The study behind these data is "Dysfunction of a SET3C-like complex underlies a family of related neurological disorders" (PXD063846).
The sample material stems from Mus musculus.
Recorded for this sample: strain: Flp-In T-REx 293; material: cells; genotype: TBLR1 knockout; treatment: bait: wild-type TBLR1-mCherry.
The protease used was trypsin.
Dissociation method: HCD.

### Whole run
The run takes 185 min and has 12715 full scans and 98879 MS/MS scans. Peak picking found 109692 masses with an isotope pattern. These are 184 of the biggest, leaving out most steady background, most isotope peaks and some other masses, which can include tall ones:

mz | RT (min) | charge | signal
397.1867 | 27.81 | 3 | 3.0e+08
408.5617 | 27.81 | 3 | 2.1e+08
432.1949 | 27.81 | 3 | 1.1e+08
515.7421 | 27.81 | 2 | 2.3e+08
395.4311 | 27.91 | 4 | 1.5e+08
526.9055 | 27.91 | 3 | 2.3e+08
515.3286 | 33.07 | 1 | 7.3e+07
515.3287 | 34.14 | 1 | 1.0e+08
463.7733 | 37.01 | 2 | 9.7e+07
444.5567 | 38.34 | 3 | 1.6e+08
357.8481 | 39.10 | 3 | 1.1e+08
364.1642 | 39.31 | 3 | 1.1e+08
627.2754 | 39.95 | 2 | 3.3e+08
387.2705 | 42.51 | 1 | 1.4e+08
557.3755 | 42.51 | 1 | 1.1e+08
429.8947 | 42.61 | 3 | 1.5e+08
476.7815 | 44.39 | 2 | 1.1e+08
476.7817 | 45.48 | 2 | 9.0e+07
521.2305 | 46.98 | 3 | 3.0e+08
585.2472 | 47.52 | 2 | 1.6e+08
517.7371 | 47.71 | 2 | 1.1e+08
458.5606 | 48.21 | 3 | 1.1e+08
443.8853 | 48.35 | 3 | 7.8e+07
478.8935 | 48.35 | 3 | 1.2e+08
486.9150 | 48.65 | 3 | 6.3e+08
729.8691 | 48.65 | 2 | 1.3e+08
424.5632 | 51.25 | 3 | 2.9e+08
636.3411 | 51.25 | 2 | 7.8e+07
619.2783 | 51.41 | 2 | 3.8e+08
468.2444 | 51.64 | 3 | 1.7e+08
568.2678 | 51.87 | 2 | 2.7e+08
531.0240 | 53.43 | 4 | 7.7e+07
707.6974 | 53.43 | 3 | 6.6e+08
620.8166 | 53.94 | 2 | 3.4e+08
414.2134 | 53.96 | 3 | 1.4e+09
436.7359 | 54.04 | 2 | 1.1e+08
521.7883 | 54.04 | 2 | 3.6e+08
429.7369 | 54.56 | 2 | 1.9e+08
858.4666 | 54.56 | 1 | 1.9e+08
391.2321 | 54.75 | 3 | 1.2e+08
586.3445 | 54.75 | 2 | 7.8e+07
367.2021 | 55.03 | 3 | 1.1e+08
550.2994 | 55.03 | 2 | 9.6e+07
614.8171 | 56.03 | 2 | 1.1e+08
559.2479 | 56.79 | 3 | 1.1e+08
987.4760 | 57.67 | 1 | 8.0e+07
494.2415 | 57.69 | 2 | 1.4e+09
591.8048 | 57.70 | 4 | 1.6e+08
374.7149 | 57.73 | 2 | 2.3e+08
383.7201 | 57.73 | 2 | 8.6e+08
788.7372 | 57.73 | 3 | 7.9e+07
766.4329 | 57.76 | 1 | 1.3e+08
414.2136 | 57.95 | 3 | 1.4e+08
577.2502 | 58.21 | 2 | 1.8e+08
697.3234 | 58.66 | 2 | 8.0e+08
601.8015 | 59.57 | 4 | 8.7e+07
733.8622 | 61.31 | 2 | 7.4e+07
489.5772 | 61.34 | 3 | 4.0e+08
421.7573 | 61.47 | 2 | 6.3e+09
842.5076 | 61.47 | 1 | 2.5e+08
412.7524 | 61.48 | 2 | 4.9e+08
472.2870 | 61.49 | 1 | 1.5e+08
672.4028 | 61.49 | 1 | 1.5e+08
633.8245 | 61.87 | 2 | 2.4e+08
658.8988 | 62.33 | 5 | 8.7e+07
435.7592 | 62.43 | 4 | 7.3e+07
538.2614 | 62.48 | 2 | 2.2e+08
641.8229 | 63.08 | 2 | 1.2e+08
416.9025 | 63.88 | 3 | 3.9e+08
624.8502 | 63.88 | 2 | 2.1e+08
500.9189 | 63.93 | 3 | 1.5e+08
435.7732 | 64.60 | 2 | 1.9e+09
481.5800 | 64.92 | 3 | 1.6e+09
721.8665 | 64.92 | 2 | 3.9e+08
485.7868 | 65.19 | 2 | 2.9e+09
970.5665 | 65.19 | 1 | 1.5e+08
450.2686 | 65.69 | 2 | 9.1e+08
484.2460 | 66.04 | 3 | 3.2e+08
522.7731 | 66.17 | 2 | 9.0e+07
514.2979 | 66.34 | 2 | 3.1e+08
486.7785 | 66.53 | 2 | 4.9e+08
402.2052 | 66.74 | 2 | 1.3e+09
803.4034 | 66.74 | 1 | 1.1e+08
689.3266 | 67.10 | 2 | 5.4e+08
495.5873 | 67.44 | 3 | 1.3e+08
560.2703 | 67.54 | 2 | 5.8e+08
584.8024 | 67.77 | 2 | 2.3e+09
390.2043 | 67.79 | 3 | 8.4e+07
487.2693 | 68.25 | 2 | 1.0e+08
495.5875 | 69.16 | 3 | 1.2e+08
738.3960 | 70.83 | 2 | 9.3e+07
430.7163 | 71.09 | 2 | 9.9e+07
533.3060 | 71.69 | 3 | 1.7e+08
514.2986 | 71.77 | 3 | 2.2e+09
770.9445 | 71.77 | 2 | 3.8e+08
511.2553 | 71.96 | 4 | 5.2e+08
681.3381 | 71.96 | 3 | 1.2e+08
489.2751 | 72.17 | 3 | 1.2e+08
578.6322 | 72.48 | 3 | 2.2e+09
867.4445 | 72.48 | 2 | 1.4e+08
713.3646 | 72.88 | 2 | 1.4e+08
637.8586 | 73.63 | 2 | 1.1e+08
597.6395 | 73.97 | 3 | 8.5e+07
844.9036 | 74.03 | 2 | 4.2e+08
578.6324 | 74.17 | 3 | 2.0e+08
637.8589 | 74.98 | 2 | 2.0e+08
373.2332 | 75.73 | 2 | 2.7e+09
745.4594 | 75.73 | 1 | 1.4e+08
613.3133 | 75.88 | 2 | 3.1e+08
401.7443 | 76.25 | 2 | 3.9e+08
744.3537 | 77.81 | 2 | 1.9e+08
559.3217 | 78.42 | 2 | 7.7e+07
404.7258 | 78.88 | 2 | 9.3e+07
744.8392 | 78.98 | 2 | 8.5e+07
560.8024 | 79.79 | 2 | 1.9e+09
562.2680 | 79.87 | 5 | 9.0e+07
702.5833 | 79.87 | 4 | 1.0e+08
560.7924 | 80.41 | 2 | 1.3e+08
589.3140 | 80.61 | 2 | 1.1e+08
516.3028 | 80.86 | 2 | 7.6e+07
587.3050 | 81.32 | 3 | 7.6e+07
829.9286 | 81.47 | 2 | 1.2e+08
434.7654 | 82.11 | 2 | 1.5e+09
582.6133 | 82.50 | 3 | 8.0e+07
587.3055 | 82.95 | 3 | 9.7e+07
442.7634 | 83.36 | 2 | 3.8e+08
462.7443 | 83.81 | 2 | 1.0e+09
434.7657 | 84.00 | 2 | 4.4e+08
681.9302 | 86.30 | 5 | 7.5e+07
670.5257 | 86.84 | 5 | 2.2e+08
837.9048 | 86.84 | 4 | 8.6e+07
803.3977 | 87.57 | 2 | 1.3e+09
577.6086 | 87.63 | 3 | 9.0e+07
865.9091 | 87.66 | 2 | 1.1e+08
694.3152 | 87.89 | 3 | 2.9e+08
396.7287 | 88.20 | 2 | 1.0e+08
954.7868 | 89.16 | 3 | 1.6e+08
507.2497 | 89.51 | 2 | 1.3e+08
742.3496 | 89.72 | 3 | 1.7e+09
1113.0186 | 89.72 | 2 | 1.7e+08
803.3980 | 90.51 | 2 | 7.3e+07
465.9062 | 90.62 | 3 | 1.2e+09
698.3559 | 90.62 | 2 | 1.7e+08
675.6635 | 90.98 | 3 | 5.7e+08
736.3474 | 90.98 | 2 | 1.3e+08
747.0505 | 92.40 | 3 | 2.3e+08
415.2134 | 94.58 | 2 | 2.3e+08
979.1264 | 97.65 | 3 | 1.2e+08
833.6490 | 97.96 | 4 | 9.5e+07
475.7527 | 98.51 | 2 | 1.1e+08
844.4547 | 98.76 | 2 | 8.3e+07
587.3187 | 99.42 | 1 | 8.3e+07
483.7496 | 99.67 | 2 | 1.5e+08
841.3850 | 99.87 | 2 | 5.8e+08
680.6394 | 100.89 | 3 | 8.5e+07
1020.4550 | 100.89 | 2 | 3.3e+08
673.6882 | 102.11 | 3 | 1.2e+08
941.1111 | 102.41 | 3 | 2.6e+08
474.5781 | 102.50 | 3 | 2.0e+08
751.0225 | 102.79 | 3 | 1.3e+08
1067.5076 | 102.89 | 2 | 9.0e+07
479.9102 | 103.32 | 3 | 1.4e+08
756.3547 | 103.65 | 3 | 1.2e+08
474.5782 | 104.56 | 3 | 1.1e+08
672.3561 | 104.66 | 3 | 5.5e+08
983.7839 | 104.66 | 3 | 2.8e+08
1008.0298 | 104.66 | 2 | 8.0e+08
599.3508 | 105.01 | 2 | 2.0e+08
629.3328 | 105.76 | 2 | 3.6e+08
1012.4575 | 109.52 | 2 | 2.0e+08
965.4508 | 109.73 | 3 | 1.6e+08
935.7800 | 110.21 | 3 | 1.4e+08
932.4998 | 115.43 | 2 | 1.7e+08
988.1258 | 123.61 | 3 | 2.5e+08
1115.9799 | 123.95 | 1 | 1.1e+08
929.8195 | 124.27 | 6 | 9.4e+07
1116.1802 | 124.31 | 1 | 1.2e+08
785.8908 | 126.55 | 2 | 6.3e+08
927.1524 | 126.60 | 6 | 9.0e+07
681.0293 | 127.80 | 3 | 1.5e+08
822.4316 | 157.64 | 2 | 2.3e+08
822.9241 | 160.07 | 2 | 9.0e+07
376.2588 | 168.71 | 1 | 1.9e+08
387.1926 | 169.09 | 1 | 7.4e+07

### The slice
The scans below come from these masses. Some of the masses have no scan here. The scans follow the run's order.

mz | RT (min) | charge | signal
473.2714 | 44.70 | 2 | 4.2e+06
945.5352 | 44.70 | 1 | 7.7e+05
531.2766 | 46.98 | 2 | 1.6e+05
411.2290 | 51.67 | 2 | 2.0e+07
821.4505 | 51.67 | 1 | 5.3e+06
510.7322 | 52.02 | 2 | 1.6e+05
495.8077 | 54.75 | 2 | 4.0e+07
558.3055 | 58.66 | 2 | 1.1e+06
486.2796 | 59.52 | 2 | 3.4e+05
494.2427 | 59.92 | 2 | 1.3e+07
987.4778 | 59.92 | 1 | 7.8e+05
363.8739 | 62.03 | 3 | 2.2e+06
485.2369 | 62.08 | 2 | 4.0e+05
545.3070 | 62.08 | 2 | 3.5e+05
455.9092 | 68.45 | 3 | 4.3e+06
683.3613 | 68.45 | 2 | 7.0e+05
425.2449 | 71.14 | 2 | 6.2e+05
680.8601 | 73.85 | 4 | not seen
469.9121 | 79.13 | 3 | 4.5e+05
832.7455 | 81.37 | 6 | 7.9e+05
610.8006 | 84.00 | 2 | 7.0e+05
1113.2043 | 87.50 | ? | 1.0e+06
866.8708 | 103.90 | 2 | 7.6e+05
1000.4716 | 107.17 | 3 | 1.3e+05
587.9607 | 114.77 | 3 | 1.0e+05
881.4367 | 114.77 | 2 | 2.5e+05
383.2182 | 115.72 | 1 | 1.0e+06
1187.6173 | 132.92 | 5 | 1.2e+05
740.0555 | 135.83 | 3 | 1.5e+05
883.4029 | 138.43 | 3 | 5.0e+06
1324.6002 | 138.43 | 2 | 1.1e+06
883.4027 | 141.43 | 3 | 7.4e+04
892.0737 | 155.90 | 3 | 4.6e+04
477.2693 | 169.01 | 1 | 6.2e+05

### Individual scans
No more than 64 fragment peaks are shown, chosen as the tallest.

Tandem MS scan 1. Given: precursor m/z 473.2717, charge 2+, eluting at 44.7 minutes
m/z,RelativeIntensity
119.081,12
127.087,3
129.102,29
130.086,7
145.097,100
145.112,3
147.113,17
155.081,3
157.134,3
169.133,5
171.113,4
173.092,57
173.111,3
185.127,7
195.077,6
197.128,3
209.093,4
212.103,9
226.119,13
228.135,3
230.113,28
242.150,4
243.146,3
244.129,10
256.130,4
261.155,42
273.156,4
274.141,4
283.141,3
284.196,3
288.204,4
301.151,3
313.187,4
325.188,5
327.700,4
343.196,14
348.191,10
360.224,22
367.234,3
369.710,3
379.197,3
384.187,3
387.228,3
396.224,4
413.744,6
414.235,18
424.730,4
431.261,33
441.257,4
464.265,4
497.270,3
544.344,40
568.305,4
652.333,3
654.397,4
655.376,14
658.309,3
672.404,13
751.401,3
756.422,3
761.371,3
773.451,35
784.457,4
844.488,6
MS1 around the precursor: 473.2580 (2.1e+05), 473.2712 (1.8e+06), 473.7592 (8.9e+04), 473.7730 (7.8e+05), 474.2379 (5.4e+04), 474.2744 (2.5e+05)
Suggested sequence: TATQLAVNK, high
Fragment assignments:
129.102 → y1-H2O
130.086 → y1-NH3
145.097 → a2
147.113 → y1
155.081 → b2-H2O
157.134 → internal-LA-CO
171.113 → internal-AV
173.092 → b2
185.127 → internal-LA
212.103 → internal-TQ-H2O
230.113 → internal-TQ
242.150 → internal-QL
243.146 → y2-H2O
244.129 → y2-NH3
256.130 → b3-H2O
261.155 → y2
274.141 → b3
283.141 → internal-ATQ-H2O
284.196 → internal-LAV
301.151 → internal-ATQ
313.187 → internal-QLA
343.196 → y3-NH3
360.224 → y3
384.187 → b4-H2O
387.228 → y7^2
413.744 → y8-H2O^2
414.235 → y4-NH3
431.261 → y4
464.265 → precursor-H2O^2
497.270 → b5-H2O
544.344 → y5
568.305 → b6-H2O
655.376 → y6-NH3
672.404 → y6
756.422 → y7-NH3
773.451 → y7
844.488 → y8

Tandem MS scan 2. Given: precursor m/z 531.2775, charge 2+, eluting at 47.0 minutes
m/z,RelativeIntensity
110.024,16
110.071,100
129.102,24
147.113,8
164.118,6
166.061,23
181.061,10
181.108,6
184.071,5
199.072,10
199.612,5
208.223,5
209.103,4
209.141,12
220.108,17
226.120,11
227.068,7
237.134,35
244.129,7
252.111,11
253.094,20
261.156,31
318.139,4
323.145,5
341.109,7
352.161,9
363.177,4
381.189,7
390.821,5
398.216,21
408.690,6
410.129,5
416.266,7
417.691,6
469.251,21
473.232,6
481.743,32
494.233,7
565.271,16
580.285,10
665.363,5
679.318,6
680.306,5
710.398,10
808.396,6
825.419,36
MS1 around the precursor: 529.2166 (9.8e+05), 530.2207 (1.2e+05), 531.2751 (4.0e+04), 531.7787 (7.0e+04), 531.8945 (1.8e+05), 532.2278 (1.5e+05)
Suggested sequence: VHDLQAHNK, high
Fragment assignments:
110.071 → immonium H
129.102 → y1-H2O
147.113 → y1
181.108 → internal-AH-CO
209.103 → internal-AH
209.141 → a2
237.134 → b2
244.129 → y2-NH3
252.111 → internal-HN
253.094 → internal-HD
261.156 → y2
323.145 → internal-AHN
352.161 → b3
381.189 → y3-NH3
398.216 → y3
469.251 → y4
473.232 → y8-NH3^2
481.743 → y8^2
494.233 → internal-HDLQ
580.285 → y5-NH3
710.398 → y6
808.396 → y7-NH3
825.419 → y7

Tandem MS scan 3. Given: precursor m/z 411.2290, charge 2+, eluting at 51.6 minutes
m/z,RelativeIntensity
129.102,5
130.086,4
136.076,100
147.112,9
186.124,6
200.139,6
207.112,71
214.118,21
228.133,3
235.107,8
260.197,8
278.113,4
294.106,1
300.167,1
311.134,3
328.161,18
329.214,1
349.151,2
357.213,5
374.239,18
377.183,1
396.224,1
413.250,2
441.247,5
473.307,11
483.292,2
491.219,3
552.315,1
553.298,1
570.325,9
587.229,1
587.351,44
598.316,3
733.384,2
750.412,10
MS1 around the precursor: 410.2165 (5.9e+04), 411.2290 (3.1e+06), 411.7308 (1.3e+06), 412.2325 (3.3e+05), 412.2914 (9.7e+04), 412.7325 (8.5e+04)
Suggested sequence: FSNVNLK, high
Fragment assignments:
129.102 → y1-H2O
130.086 → y1-NH3
147.112 → y1
186.124 → internal-NV-CO
200.139 → internal-NL-CO
207.112 → a2
214.118 → internal-NV
228.133 → internal-NL
235.107 → b2
260.197 → y2
328.161 → internal-NVN
349.151 → b3
357.213 → y3-NH3
374.239 → y3
441.247 → internal-NVNL
473.307 → y4
570.325 → y5-NH3
587.351 → y5

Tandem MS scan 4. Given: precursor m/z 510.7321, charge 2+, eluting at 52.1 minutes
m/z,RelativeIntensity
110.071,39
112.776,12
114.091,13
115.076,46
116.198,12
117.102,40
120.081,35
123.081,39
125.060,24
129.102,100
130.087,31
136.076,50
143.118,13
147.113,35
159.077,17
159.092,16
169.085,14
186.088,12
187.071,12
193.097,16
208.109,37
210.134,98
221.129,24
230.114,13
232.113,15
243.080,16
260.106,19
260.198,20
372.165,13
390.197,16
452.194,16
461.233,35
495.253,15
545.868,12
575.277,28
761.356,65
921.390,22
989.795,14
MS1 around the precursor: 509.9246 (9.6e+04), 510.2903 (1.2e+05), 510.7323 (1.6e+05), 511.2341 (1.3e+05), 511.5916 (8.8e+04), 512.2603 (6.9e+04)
Suggested sequence: VC[+57.0215]WNAAGDK, high
Fragment assignments:
129.102 → y1-H2O
130.087 → y1-NH3
147.113 → y1
159.092 → immonium W
232.113 → a2
260.106 → b2
372.165 → internal-WNA
390.197 → y4
452.194 → y8-H2O^2
461.233 → y5
575.277 → y6
761.356 → y7
921.390 → y8

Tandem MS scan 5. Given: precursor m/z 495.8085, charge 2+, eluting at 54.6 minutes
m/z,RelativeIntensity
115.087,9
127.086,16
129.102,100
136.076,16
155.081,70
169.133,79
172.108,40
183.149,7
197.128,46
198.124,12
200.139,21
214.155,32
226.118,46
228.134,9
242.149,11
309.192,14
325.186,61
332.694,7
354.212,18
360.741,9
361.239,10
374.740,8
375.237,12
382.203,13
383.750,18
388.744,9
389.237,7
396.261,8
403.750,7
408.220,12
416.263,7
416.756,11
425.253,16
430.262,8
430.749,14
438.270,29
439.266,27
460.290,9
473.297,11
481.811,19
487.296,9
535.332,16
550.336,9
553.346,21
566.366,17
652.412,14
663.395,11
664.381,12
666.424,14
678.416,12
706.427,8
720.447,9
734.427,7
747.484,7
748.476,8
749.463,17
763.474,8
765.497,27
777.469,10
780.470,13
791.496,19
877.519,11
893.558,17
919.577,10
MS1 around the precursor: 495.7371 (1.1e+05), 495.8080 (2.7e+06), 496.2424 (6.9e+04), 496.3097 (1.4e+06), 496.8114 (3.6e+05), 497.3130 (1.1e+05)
Suggested sequence: GALPVPPIAR, medium
Fragment assignments:
214.155 → a3
242.149 → b3
375.237 → y7^2
438.270 → b5
439.266 → y4-NH3
487.296 → precursor-NH3^2
553.346 → y5
652.412 → y6
749.463 → y7

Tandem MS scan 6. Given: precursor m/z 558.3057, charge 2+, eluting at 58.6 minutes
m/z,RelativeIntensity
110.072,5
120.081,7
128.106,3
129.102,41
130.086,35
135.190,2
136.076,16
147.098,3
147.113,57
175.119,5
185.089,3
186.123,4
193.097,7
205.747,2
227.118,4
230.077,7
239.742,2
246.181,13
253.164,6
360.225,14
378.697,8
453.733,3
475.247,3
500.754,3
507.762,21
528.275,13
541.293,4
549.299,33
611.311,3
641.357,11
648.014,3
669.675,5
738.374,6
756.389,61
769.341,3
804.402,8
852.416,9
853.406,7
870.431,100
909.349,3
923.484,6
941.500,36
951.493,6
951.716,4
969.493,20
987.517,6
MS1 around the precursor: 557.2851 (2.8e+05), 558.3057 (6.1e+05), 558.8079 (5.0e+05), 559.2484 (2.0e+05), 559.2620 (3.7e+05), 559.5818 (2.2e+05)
Suggested sequence: [+42.0106]-LRSEIDNVK, fairly high
Fragment assignments:
128.106 → a1
129.102 → y1-H2O
130.086 → y1-NH3
147.113 → y1
230.077 → internal-DN
246.181 → y2
360.225 → y3
378.697 → b6^2
475.247 → y4
528.275 → b4
549.299 → precursor-H2O^2
641.357 → b5
738.374 → b6-H2O
756.389 → b6
804.402 → y7
852.416 → b7-H2O
853.406 → b7-NH3
870.431 → b7
941.500 → a8
951.493 → b8-H2O
969.493 → b8

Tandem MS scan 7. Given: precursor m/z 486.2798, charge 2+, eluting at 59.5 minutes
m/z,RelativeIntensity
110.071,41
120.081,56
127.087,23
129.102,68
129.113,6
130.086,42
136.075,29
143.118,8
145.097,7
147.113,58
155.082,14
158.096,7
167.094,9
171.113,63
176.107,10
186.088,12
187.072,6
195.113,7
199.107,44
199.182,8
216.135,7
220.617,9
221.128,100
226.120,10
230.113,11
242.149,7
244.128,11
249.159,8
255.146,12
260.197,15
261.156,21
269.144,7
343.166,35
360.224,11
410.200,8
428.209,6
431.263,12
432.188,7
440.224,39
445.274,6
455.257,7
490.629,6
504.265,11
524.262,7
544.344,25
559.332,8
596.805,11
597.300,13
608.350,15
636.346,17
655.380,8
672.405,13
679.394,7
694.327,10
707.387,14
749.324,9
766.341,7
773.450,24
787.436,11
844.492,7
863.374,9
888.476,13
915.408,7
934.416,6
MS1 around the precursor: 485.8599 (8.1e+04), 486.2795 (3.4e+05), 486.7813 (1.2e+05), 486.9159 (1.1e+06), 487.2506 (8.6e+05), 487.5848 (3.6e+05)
Relative to scan 1, the neutral mass is about 26.02 Da heavier. Shared peaks include scan 1's y1, y2, y3, y4, y5, y6, y7 and y8. Shifted by that mass: scan 1's b2 to 199.107.
Suggested sequence: [+26.0157]-TATQLAVNK, fairly high
Fragment assignments:
129.102 → y1-H2O
130.086 → y1-NH3
147.113 → y1
171.113 → a2
199.107 → b2
216.135 → y4^2
244.128 → y2-NH3
261.156 → y2
360.224 → y3
410.200 → b4-H2O
428.209 → b4
431.263 → y4
544.344 → y5
655.380 → y6-NH3
672.405 → y6
773.450 → y7
844.492 → y8

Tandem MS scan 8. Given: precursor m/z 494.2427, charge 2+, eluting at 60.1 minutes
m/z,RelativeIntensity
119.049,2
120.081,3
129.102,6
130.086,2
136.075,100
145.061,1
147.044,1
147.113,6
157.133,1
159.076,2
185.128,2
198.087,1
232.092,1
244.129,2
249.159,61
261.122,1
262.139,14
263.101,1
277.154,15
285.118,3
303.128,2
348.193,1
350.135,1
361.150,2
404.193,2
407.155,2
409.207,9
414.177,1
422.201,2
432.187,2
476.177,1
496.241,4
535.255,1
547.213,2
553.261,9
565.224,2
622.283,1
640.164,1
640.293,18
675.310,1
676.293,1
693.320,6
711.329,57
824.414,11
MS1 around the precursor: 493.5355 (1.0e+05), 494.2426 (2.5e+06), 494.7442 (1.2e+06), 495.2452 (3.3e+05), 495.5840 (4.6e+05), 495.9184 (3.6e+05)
Suggested sequence: YLASGSFDK, high
Fragment assignments:
120.081 → immonium F
129.102 → y1-H2O
130.086 → y1-NH3
136.075 → immonium Y
145.061 → internal-SG
147.113 → y1
157.133 → internal-LA-CO
159.076 → internal-AS
185.128 → internal-LA
232.092 → internal-SGS
244.129 → y2-H2O
249.159 → a2
262.139 → y2
263.101 → internal-FD
277.154 → b2
303.128 → internal-ASGS
348.193 → b3
350.135 → internal-SFD
404.193 → y8-NH3^2
407.155 → internal-GSFD
409.207 → y3
496.241 → y4
535.255 → y5-H2O
553.261 → y5
622.283 → y6-H2O
640.293 → y6
693.320 → y7-H2O
711.329 → y7
824.414 → y8

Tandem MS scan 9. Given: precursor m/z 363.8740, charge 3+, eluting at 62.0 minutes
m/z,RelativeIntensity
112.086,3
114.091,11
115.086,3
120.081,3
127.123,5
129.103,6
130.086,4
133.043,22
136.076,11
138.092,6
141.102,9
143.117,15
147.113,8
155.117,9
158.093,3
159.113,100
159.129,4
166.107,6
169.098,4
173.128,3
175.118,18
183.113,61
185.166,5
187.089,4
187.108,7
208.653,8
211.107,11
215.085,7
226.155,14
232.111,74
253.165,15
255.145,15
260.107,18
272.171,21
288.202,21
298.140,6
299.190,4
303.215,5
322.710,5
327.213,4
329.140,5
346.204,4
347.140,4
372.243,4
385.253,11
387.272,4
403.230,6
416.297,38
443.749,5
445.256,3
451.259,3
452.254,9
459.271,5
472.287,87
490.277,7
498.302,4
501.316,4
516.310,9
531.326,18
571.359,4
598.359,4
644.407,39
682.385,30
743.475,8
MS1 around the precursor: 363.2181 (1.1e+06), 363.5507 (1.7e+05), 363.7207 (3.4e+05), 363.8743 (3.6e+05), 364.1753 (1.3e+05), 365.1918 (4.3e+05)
Suggested sequence: SVC[+57.0215]VLDLRK, high
Fragment assignments:
112.086 → immonium R-NH3
129.103 → y1-H2O
130.086 → y1-NH3
133.043 → immonium C(cam)
147.113 → y1
159.113 → a2
169.098 → b2-H2O
187.108 → b2
208.653 → y3^2
303.215 → y2
322.710 → y5^2
347.140 → b3
372.243 → y6^2
416.297 → y3
443.749 → y7-NH3^2
452.254 → y7^2
498.302 → internal-LDLR
531.326 → y4
644.407 → y5
743.475 → y6

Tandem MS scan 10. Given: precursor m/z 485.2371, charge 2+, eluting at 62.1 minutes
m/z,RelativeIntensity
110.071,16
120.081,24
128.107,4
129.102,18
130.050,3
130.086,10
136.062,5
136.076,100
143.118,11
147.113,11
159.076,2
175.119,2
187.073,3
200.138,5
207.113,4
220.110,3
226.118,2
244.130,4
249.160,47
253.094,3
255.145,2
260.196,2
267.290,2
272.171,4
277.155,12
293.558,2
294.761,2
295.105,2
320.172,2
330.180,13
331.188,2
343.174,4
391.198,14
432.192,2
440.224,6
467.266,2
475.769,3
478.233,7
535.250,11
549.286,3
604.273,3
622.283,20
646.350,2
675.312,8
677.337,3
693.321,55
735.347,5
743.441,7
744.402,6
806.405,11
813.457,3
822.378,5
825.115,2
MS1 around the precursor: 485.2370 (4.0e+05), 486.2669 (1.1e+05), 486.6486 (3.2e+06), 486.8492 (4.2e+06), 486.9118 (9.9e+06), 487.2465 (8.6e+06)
Compared with scan 8, this peptide measures about 18.01 Da lighter. Shared peaks include scan 8's b2 and y1. Moved by the same mass: scan 8's y2 to 244.130, y3 to 391.198, y4 to 478.233, y5 to 535.250, y6 to 622.283.
Suggested sequence: YLASGSFD[-18.0106]K, fairly high
Fragment assignments:
120.081 → immonium F
129.102 → y1-H2O
130.086 → y1-NH3
136.076 → immonium Y
147.113 → y1
159.076 → internal-AS
226.118 → y2-H2O
244.130 → y2
249.160 → a2
277.155 → b2
330.180 → b3-H2O
391.198 → y3
478.233 → y4
535.250 → y5
604.273 → y6-H2O
622.283 → y6
675.312 → y7-H2O
693.321 → y7
806.405 → y8

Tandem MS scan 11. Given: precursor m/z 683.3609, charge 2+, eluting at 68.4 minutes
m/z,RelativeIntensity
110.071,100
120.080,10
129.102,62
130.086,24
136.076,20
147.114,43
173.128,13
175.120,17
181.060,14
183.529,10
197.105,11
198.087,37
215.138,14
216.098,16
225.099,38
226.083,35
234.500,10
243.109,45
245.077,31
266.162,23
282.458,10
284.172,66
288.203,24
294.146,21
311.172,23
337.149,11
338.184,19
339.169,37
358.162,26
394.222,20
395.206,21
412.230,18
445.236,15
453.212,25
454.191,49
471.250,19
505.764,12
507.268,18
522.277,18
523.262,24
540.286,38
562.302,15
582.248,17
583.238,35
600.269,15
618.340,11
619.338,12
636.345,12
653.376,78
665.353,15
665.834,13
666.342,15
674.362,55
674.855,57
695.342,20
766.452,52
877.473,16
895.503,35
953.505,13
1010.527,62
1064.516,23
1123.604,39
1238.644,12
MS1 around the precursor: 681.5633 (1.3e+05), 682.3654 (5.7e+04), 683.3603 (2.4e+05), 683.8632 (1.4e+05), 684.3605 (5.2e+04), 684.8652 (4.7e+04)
Suggested sequence: QNLDEILQQHK, high
Fragment assignments:
110.071 → immonium H
129.102 → y1-H2O
130.086 → y1-NH3
147.114 → y1
225.099 → b2-H2O
226.083 → b2-NH3
243.109 → b2
245.077 → internal-DE
266.162 → y2-H2O
284.172 → y2
338.184 → b3-H2O
339.169 → b3-NH3
358.162 → internal-LDE
394.222 → y3-H2O
395.206 → y3-NH3
412.230 → y3
453.212 → b4-H2O
454.191 → b4-NH3
505.764 → y8^2
507.268 → internal-LQQH
522.277 → y4-H2O
523.262 → y4-NH3
540.286 → y4
562.302 → y9^2
582.248 → b5-H2O
583.238 → b5-NH3
600.269 → b5
619.338 → y10^2
636.345 → y5-NH3
653.376 → y5
674.362 → precursor-H2O^2
674.855 → precursor-NH3^2
695.342 → b6-H2O
766.452 → y6
877.473 → y7-H2O
895.503 → y7
1010.527 → y8
1064.516 → b9-H2O
1123.604 → y9

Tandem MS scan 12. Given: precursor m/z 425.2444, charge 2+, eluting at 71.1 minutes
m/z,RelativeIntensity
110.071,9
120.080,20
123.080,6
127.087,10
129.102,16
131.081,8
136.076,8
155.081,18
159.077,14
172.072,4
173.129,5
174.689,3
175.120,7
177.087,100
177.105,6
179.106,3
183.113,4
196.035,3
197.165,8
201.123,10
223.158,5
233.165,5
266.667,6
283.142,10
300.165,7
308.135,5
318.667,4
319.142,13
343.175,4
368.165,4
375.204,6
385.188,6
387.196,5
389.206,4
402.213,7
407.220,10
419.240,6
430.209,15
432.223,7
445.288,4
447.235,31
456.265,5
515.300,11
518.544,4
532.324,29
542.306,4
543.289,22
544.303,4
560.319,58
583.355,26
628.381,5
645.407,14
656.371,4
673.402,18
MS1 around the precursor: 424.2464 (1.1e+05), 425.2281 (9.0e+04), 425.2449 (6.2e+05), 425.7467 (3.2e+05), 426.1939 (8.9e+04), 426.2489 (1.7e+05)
Suggested sequence: KGNFILSA, fairly high
Fragment assignments:
120.080 → immonium F
159.077 → y2-H2O
172.072 → internal-GN
173.129 → internal-LS-CO
177.087 → y2
183.113 → internal-LS-H2O
201.123 → internal-LS
283.142 → b3-NH3
300.165 → b3
319.142 → internal-GNF
375.204 → internal-NFI
419.240 → a4
430.209 → b4-NH3
432.223 → internal-GNFI
447.235 → b4
532.324 → a5
542.306 → b5-H2O
543.289 → b5-NH3
560.319 → b5
645.407 → a6
656.371 → b6-NH3
673.402 → b6

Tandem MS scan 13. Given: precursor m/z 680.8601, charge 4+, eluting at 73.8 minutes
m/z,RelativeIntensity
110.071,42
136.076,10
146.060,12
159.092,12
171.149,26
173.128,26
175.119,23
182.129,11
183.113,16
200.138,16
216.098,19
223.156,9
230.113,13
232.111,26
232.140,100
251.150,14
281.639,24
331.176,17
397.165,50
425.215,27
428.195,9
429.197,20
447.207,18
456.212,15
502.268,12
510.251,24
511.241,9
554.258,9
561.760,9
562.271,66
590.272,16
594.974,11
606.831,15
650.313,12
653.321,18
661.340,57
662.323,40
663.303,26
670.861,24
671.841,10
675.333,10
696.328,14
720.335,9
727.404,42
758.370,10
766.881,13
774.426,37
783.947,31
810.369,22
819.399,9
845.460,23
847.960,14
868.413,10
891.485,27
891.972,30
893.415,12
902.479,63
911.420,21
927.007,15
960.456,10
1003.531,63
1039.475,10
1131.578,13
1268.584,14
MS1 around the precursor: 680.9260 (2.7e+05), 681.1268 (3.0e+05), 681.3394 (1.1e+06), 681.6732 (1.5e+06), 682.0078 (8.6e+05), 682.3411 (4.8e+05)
Suggested sequence: SSHLEVSQASQLLQQQQQQQLRR, high
Fragment assignments:
110.071 → immonium H
175.119 → y1
425.215 → b4
554.258 → b5
606.831 → y9^2
653.321 → b6
670.861 → y10^2
727.404 → y11^2
783.947 → y12^2
847.960 → y13^2
868.413 → b8
891.485 → y14^2
927.007 → y15^2

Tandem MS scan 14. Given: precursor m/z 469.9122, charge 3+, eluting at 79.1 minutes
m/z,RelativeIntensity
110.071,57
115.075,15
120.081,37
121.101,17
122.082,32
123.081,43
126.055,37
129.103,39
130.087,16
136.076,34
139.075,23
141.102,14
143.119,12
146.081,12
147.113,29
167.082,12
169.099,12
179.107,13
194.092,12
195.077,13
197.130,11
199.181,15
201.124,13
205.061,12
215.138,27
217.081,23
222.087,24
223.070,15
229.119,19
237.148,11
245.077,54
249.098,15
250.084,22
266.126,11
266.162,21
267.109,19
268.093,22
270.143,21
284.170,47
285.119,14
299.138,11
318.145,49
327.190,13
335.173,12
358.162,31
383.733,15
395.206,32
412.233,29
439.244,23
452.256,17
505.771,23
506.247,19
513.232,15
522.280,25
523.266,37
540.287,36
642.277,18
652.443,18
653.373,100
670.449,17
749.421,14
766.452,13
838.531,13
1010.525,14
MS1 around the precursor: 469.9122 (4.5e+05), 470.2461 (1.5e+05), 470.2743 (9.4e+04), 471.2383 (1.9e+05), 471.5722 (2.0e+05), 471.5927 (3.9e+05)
Compared with scan 11, the neutral mass is about 42.01 Da heavier. Shared peaks include that scan's y1, y2, y3, y4, y5, y6, y8 and y8^2. Shifted by that mass: that scan's b2 to 285.119, b5 to 642.277.
Suggested sequence: [+42.0106]-QNLDEILQQHK, fairly high
Fragment assignments:
110.071 → immonium H
129.103 → y1-H2O
130.087 → y1-NH3
147.113 → y1
266.162 → y2-H2O
267.109 → b2-H2O
268.093 → b2-NH3
284.170 → y2
285.119 → b2
327.190 → y5^2
358.162 → internal-LDE
383.733 → y6^2
395.206 → y3-NH3
412.233 → y3
439.244 → y7-H2O^2
505.771 → y8^2
513.232 → b4
522.280 → y4-H2O
523.266 → y4-NH3
540.287 → y4
642.277 → b5
653.373 → y5
749.421 → y6-NH3
766.452 → y6
1010.525 → y8

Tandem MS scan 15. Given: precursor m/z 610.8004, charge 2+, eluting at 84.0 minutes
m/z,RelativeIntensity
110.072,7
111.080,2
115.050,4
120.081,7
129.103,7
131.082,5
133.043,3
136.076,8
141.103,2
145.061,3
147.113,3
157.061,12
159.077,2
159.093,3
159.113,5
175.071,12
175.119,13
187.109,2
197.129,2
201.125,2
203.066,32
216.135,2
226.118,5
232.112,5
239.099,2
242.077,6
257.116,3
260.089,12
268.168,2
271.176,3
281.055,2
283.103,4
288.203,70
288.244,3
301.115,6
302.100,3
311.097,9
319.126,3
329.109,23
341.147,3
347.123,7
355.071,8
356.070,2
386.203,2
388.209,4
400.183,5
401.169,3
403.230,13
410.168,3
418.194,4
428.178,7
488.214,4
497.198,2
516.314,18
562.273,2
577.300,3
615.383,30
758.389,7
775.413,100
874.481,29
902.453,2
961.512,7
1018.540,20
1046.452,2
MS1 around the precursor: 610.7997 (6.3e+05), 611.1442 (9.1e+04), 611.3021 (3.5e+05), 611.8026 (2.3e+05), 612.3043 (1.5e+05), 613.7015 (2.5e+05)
Suggested sequence: SDGSVC[+57.0215]VLDLR, high
Fragment assignments:
133.043 → immonium C(cam)
145.061 → internal-GS
159.113 → internal-SV-CO
175.071 → a2
175.119 → y1
187.109 → internal-SV
203.066 → b2
242.077 → b3-H2O
260.089 → b3
271.176 → y2-NH3
288.203 → y2
319.126 → a4
329.109 → b4-H2O
347.123 → b4
386.203 → y3-NH3
388.209 → y6^2
403.230 → y3
428.178 → b5-H2O
488.214 → internal-C[+57.0215]VLD
516.314 → y4
615.383 → y5
758.389 → y6-NH3
775.413 → y6
874.481 → y7
961.512 → y8
1018.540 → y9

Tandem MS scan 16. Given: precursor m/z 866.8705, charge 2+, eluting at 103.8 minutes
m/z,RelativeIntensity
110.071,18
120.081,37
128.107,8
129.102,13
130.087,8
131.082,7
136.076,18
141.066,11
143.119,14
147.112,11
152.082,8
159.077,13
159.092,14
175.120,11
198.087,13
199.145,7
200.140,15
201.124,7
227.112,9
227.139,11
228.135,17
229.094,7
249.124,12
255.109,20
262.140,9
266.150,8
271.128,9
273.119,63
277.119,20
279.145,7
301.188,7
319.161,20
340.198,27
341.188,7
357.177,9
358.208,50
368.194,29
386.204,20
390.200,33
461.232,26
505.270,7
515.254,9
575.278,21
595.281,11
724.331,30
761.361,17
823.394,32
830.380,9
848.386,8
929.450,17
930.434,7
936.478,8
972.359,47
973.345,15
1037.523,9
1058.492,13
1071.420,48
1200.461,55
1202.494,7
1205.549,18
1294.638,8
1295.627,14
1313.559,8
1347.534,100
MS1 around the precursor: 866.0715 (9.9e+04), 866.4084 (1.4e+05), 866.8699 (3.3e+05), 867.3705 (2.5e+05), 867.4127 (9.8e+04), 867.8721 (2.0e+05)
Suggested sequence: none found

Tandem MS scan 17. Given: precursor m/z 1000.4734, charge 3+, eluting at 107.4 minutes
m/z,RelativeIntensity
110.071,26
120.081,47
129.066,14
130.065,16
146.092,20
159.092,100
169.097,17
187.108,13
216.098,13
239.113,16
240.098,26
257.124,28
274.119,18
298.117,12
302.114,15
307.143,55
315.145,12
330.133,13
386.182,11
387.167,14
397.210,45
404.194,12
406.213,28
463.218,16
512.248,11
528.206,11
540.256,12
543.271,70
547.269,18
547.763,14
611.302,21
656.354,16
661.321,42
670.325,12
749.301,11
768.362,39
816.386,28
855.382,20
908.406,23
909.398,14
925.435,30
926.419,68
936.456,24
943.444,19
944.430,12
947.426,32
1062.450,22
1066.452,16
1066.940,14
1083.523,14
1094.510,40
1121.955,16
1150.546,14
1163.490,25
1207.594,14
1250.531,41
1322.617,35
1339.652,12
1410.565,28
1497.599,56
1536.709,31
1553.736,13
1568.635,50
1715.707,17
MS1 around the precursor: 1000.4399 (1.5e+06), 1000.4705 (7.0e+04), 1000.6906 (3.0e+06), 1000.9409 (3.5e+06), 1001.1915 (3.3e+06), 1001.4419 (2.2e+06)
Suggested sequence: DEIGKGSYGVVKLAYNENDNTYYAM[+57.0215]K, very low; else DEIGKGSYGVVKLAYNENDNTYYAMK[+57.0215], very low
Fragment assignments (best match):
406.213 → y3
543.271 → b5
947.426 → y7
1062.450 → y8

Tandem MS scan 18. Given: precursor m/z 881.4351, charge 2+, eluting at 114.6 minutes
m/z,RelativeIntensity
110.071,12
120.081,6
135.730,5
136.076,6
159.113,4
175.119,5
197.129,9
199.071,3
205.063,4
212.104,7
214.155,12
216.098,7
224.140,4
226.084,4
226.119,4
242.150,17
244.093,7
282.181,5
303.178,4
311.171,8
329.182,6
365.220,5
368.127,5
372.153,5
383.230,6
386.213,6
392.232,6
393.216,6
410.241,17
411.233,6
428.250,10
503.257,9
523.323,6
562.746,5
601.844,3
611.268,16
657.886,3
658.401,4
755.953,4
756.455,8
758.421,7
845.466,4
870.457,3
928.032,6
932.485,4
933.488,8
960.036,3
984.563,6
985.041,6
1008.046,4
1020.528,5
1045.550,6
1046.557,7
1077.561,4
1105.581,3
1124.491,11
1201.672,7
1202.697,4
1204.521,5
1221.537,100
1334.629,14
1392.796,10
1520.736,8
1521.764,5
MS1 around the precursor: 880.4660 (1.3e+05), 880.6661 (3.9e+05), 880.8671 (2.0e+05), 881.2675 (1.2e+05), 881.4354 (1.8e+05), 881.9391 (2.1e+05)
Suggested sequence: QLSVIPPMMFDAEQR, high
Fragment assignments:
120.081 → immonium F
175.119 → y1
214.155 → a2
224.140 → b2-H2O
242.150 → b2
303.178 → y2
311.171 → b3-H2O
329.182 → b3
410.241 → b4-H2O
428.250 → b4
503.257 → y4
523.323 → b5-H2O
562.746 → y9^2
611.268 → y10^2
1124.491 → y9
1204.521 → y10-NH3
1221.537 → y10
1334.629 → y11
1520.736 → y13

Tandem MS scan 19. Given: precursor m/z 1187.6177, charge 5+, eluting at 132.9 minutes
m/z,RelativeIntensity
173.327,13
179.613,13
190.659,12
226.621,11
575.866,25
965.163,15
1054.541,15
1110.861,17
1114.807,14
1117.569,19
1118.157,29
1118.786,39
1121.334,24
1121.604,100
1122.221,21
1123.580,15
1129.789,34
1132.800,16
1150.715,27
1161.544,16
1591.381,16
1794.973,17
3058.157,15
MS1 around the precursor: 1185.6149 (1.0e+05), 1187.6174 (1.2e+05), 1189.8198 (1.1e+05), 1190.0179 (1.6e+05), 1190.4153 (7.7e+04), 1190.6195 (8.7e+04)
Suggested sequence: no confident match

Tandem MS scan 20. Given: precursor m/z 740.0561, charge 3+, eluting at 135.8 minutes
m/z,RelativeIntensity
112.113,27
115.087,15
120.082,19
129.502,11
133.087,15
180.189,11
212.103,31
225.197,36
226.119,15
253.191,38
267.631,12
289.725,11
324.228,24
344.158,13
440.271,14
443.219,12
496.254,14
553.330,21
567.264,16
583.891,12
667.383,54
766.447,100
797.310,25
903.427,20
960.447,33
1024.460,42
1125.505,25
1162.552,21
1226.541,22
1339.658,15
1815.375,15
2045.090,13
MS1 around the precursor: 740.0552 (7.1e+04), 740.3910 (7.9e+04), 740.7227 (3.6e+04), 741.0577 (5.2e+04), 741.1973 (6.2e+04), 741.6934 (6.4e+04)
Suggested sequence: [+26.0157]-ILATGANVILTTGGIDDM[+15.9949]C[+57.0215]LK, fairly high
Fragment assignments:
112.113 → a1
225.197 → a2
253.191 → b2
324.228 → b3
344.158 → internal-TGAN
553.330 → b6
567.264 → y4
667.383 → b7
766.447 → b8
797.310 → y6
903.427 → y8-CH4SO
960.447 → y9-CH4SO
1024.460 → y9
1125.505 → y10
1226.541 → y11

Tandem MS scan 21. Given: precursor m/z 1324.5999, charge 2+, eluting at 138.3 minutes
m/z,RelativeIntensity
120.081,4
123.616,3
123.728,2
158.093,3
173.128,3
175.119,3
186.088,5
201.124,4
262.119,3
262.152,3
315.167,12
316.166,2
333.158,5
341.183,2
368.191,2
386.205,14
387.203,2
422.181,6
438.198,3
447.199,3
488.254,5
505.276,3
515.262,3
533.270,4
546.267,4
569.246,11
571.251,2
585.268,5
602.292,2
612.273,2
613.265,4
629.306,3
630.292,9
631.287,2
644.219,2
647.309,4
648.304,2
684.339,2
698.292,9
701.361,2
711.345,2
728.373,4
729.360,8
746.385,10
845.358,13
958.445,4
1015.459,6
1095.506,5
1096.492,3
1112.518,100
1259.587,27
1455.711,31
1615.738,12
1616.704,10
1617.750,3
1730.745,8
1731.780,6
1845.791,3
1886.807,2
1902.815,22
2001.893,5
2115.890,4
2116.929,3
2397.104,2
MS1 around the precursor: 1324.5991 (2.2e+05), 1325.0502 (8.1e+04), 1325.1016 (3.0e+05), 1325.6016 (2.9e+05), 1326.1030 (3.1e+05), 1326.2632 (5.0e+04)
Suggested sequence: SLNAFNVGDDC[+57.0215]PVFPGLFEFC[+57.0215]SR, high
Fragment assignments:
120.081 → immonium F
158.093 → y1-NH3
173.128 → a2
175.119 → y1
186.088 → internal-NA
201.124 → b2
262.119 → internal-FN
262.152 → y2
315.167 → b3
333.158 → internal-NAF
368.191 → b4-H2O
386.205 → b4
422.181 → y3
447.199 → internal-NAFN
505.276 → a5
515.262 → b5-H2O
533.270 → b5
569.246 → y4
629.306 → b6-H2O
630.292 → b6-NH3
647.309 → b6
698.292 → y5
729.360 → b7-NH3
746.385 → b7
845.358 → y6
958.445 → y7
1015.459 → y8
1095.506 → y9-NH3
1112.518 → y9
1259.587 → y10
1455.711 → y12
1615.738 → y13
1616.704 → b15-NH3
1730.745 → y14
1845.791 → y15
1902.815 → y16
2001.893 → y17
2115.890 → y18

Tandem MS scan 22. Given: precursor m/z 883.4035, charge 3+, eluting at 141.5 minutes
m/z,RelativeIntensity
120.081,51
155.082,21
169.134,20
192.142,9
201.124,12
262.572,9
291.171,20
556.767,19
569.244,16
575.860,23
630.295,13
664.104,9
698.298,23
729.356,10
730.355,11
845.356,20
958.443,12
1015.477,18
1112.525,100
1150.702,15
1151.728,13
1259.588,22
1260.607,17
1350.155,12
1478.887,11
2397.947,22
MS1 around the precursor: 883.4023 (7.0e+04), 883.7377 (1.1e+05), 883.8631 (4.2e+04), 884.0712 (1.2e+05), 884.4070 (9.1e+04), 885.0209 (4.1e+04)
The same neutral mass as scan 21, in a different charge state, but 3 min later. The peaks in common include scan 21's b2, y4, y5, y6, y7, y8, y9 and y10.
Suggested sequence: SLNAFNVGDDC[+57.0215]PVFPGLFEFC[+57.0215]SR, fairly high
Fragment assignments:
120.081 → immonium F
155.082 → internal-PG
201.124 → b2
556.767 → y9^2
569.244 → y4
630.295 → y10^2
698.298 → y5
729.356 → b7-NH3
845.356 → y6
958.443 → y7
1015.477 → y8
1112.525 → y9
1259.588 → y10

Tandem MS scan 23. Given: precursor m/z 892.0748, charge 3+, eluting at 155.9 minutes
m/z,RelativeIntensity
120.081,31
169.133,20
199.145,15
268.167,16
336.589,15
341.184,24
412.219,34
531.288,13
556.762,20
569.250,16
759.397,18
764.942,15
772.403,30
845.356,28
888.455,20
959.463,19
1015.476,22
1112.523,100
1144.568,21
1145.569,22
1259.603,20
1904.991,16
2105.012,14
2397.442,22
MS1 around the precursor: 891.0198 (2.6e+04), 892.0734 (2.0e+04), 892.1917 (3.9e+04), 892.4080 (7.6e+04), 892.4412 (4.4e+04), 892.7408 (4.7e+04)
Suggested sequence: [+26.0157]-SLNAFNVGDDC[+57.0215]PVFPGLFEFC[+57.0215]SR, low
Fragment assignments:
120.081 → immonium F
199.145 → a2
268.167 → internal-PGL
341.184 → b3
412.219 → b4
556.762 → y9^2
569.250 → y4
772.403 → b7
845.356 → y6
1015.476 → y8
1112.523 → y9
1259.603 → y10

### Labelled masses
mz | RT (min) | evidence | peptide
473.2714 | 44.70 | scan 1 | TATQLAVNK
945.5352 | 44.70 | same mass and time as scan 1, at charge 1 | TATQLAVNK
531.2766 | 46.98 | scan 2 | VHDLQAHNK
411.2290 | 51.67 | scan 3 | FSNVNLK
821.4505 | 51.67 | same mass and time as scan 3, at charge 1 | FSNVNLK
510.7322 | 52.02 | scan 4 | VC[+57.0215]WNAAGDK
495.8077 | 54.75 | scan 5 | GALPVPPIAR (uncertain)
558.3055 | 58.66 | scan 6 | [+42.0106]-LRSEIDNVK
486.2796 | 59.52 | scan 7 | [+26.0157]-TATQLAVNK
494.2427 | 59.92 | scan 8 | YLASGSFDK
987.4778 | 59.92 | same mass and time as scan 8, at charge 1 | YLASGSFDK
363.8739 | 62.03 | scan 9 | SVC[+57.0215]VLDLRK
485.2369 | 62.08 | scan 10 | YLASGSFD[-18.0106]K
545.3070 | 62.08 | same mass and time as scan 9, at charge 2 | SVC[+57.0215]VLDLRK
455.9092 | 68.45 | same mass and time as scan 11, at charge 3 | QNLDEILQQHK
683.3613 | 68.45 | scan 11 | QNLDEILQQHK
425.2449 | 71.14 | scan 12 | KGNFILSA
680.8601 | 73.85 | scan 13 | SSHLEVSQASQLLQQQQQQQLRR
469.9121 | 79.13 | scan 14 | [+42.0106]-QNLDEILQQHK
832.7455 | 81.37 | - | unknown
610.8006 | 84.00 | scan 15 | SDGSVC[+57.0215]VLDLR
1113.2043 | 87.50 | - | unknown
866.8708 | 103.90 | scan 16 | unknown
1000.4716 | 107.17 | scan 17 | DEIGKGSYGVVKLAYNENDNTYYAM[+57.0215]K (only a guess)
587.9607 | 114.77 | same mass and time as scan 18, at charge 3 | QLSVIPPMMFDAEQR
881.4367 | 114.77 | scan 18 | QLSVIPPMMFDAEQR
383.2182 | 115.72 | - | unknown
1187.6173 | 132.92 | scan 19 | unknown
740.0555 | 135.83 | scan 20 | [+26.0157]-ILATGANVILTTGGIDDM[+15.9949]C[+57.0215]LK
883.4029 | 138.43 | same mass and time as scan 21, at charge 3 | SLNAFNVGDDC[+57.0215]PVFPGLFEFC[+57.0215]SR
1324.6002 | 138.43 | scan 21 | SLNAFNVGDDC[+57.0215]PVFPGLFEFC[+57.0215]SR
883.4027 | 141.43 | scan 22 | SLNAFNVGDDC[+57.0215]PVFPGLFEFC[+57.0215]SR
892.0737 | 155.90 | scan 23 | [+26.0157]-SLNAFNVGDDC[+57.0215]PVFPGLFEFC[+57.0215]SR (only a guess)
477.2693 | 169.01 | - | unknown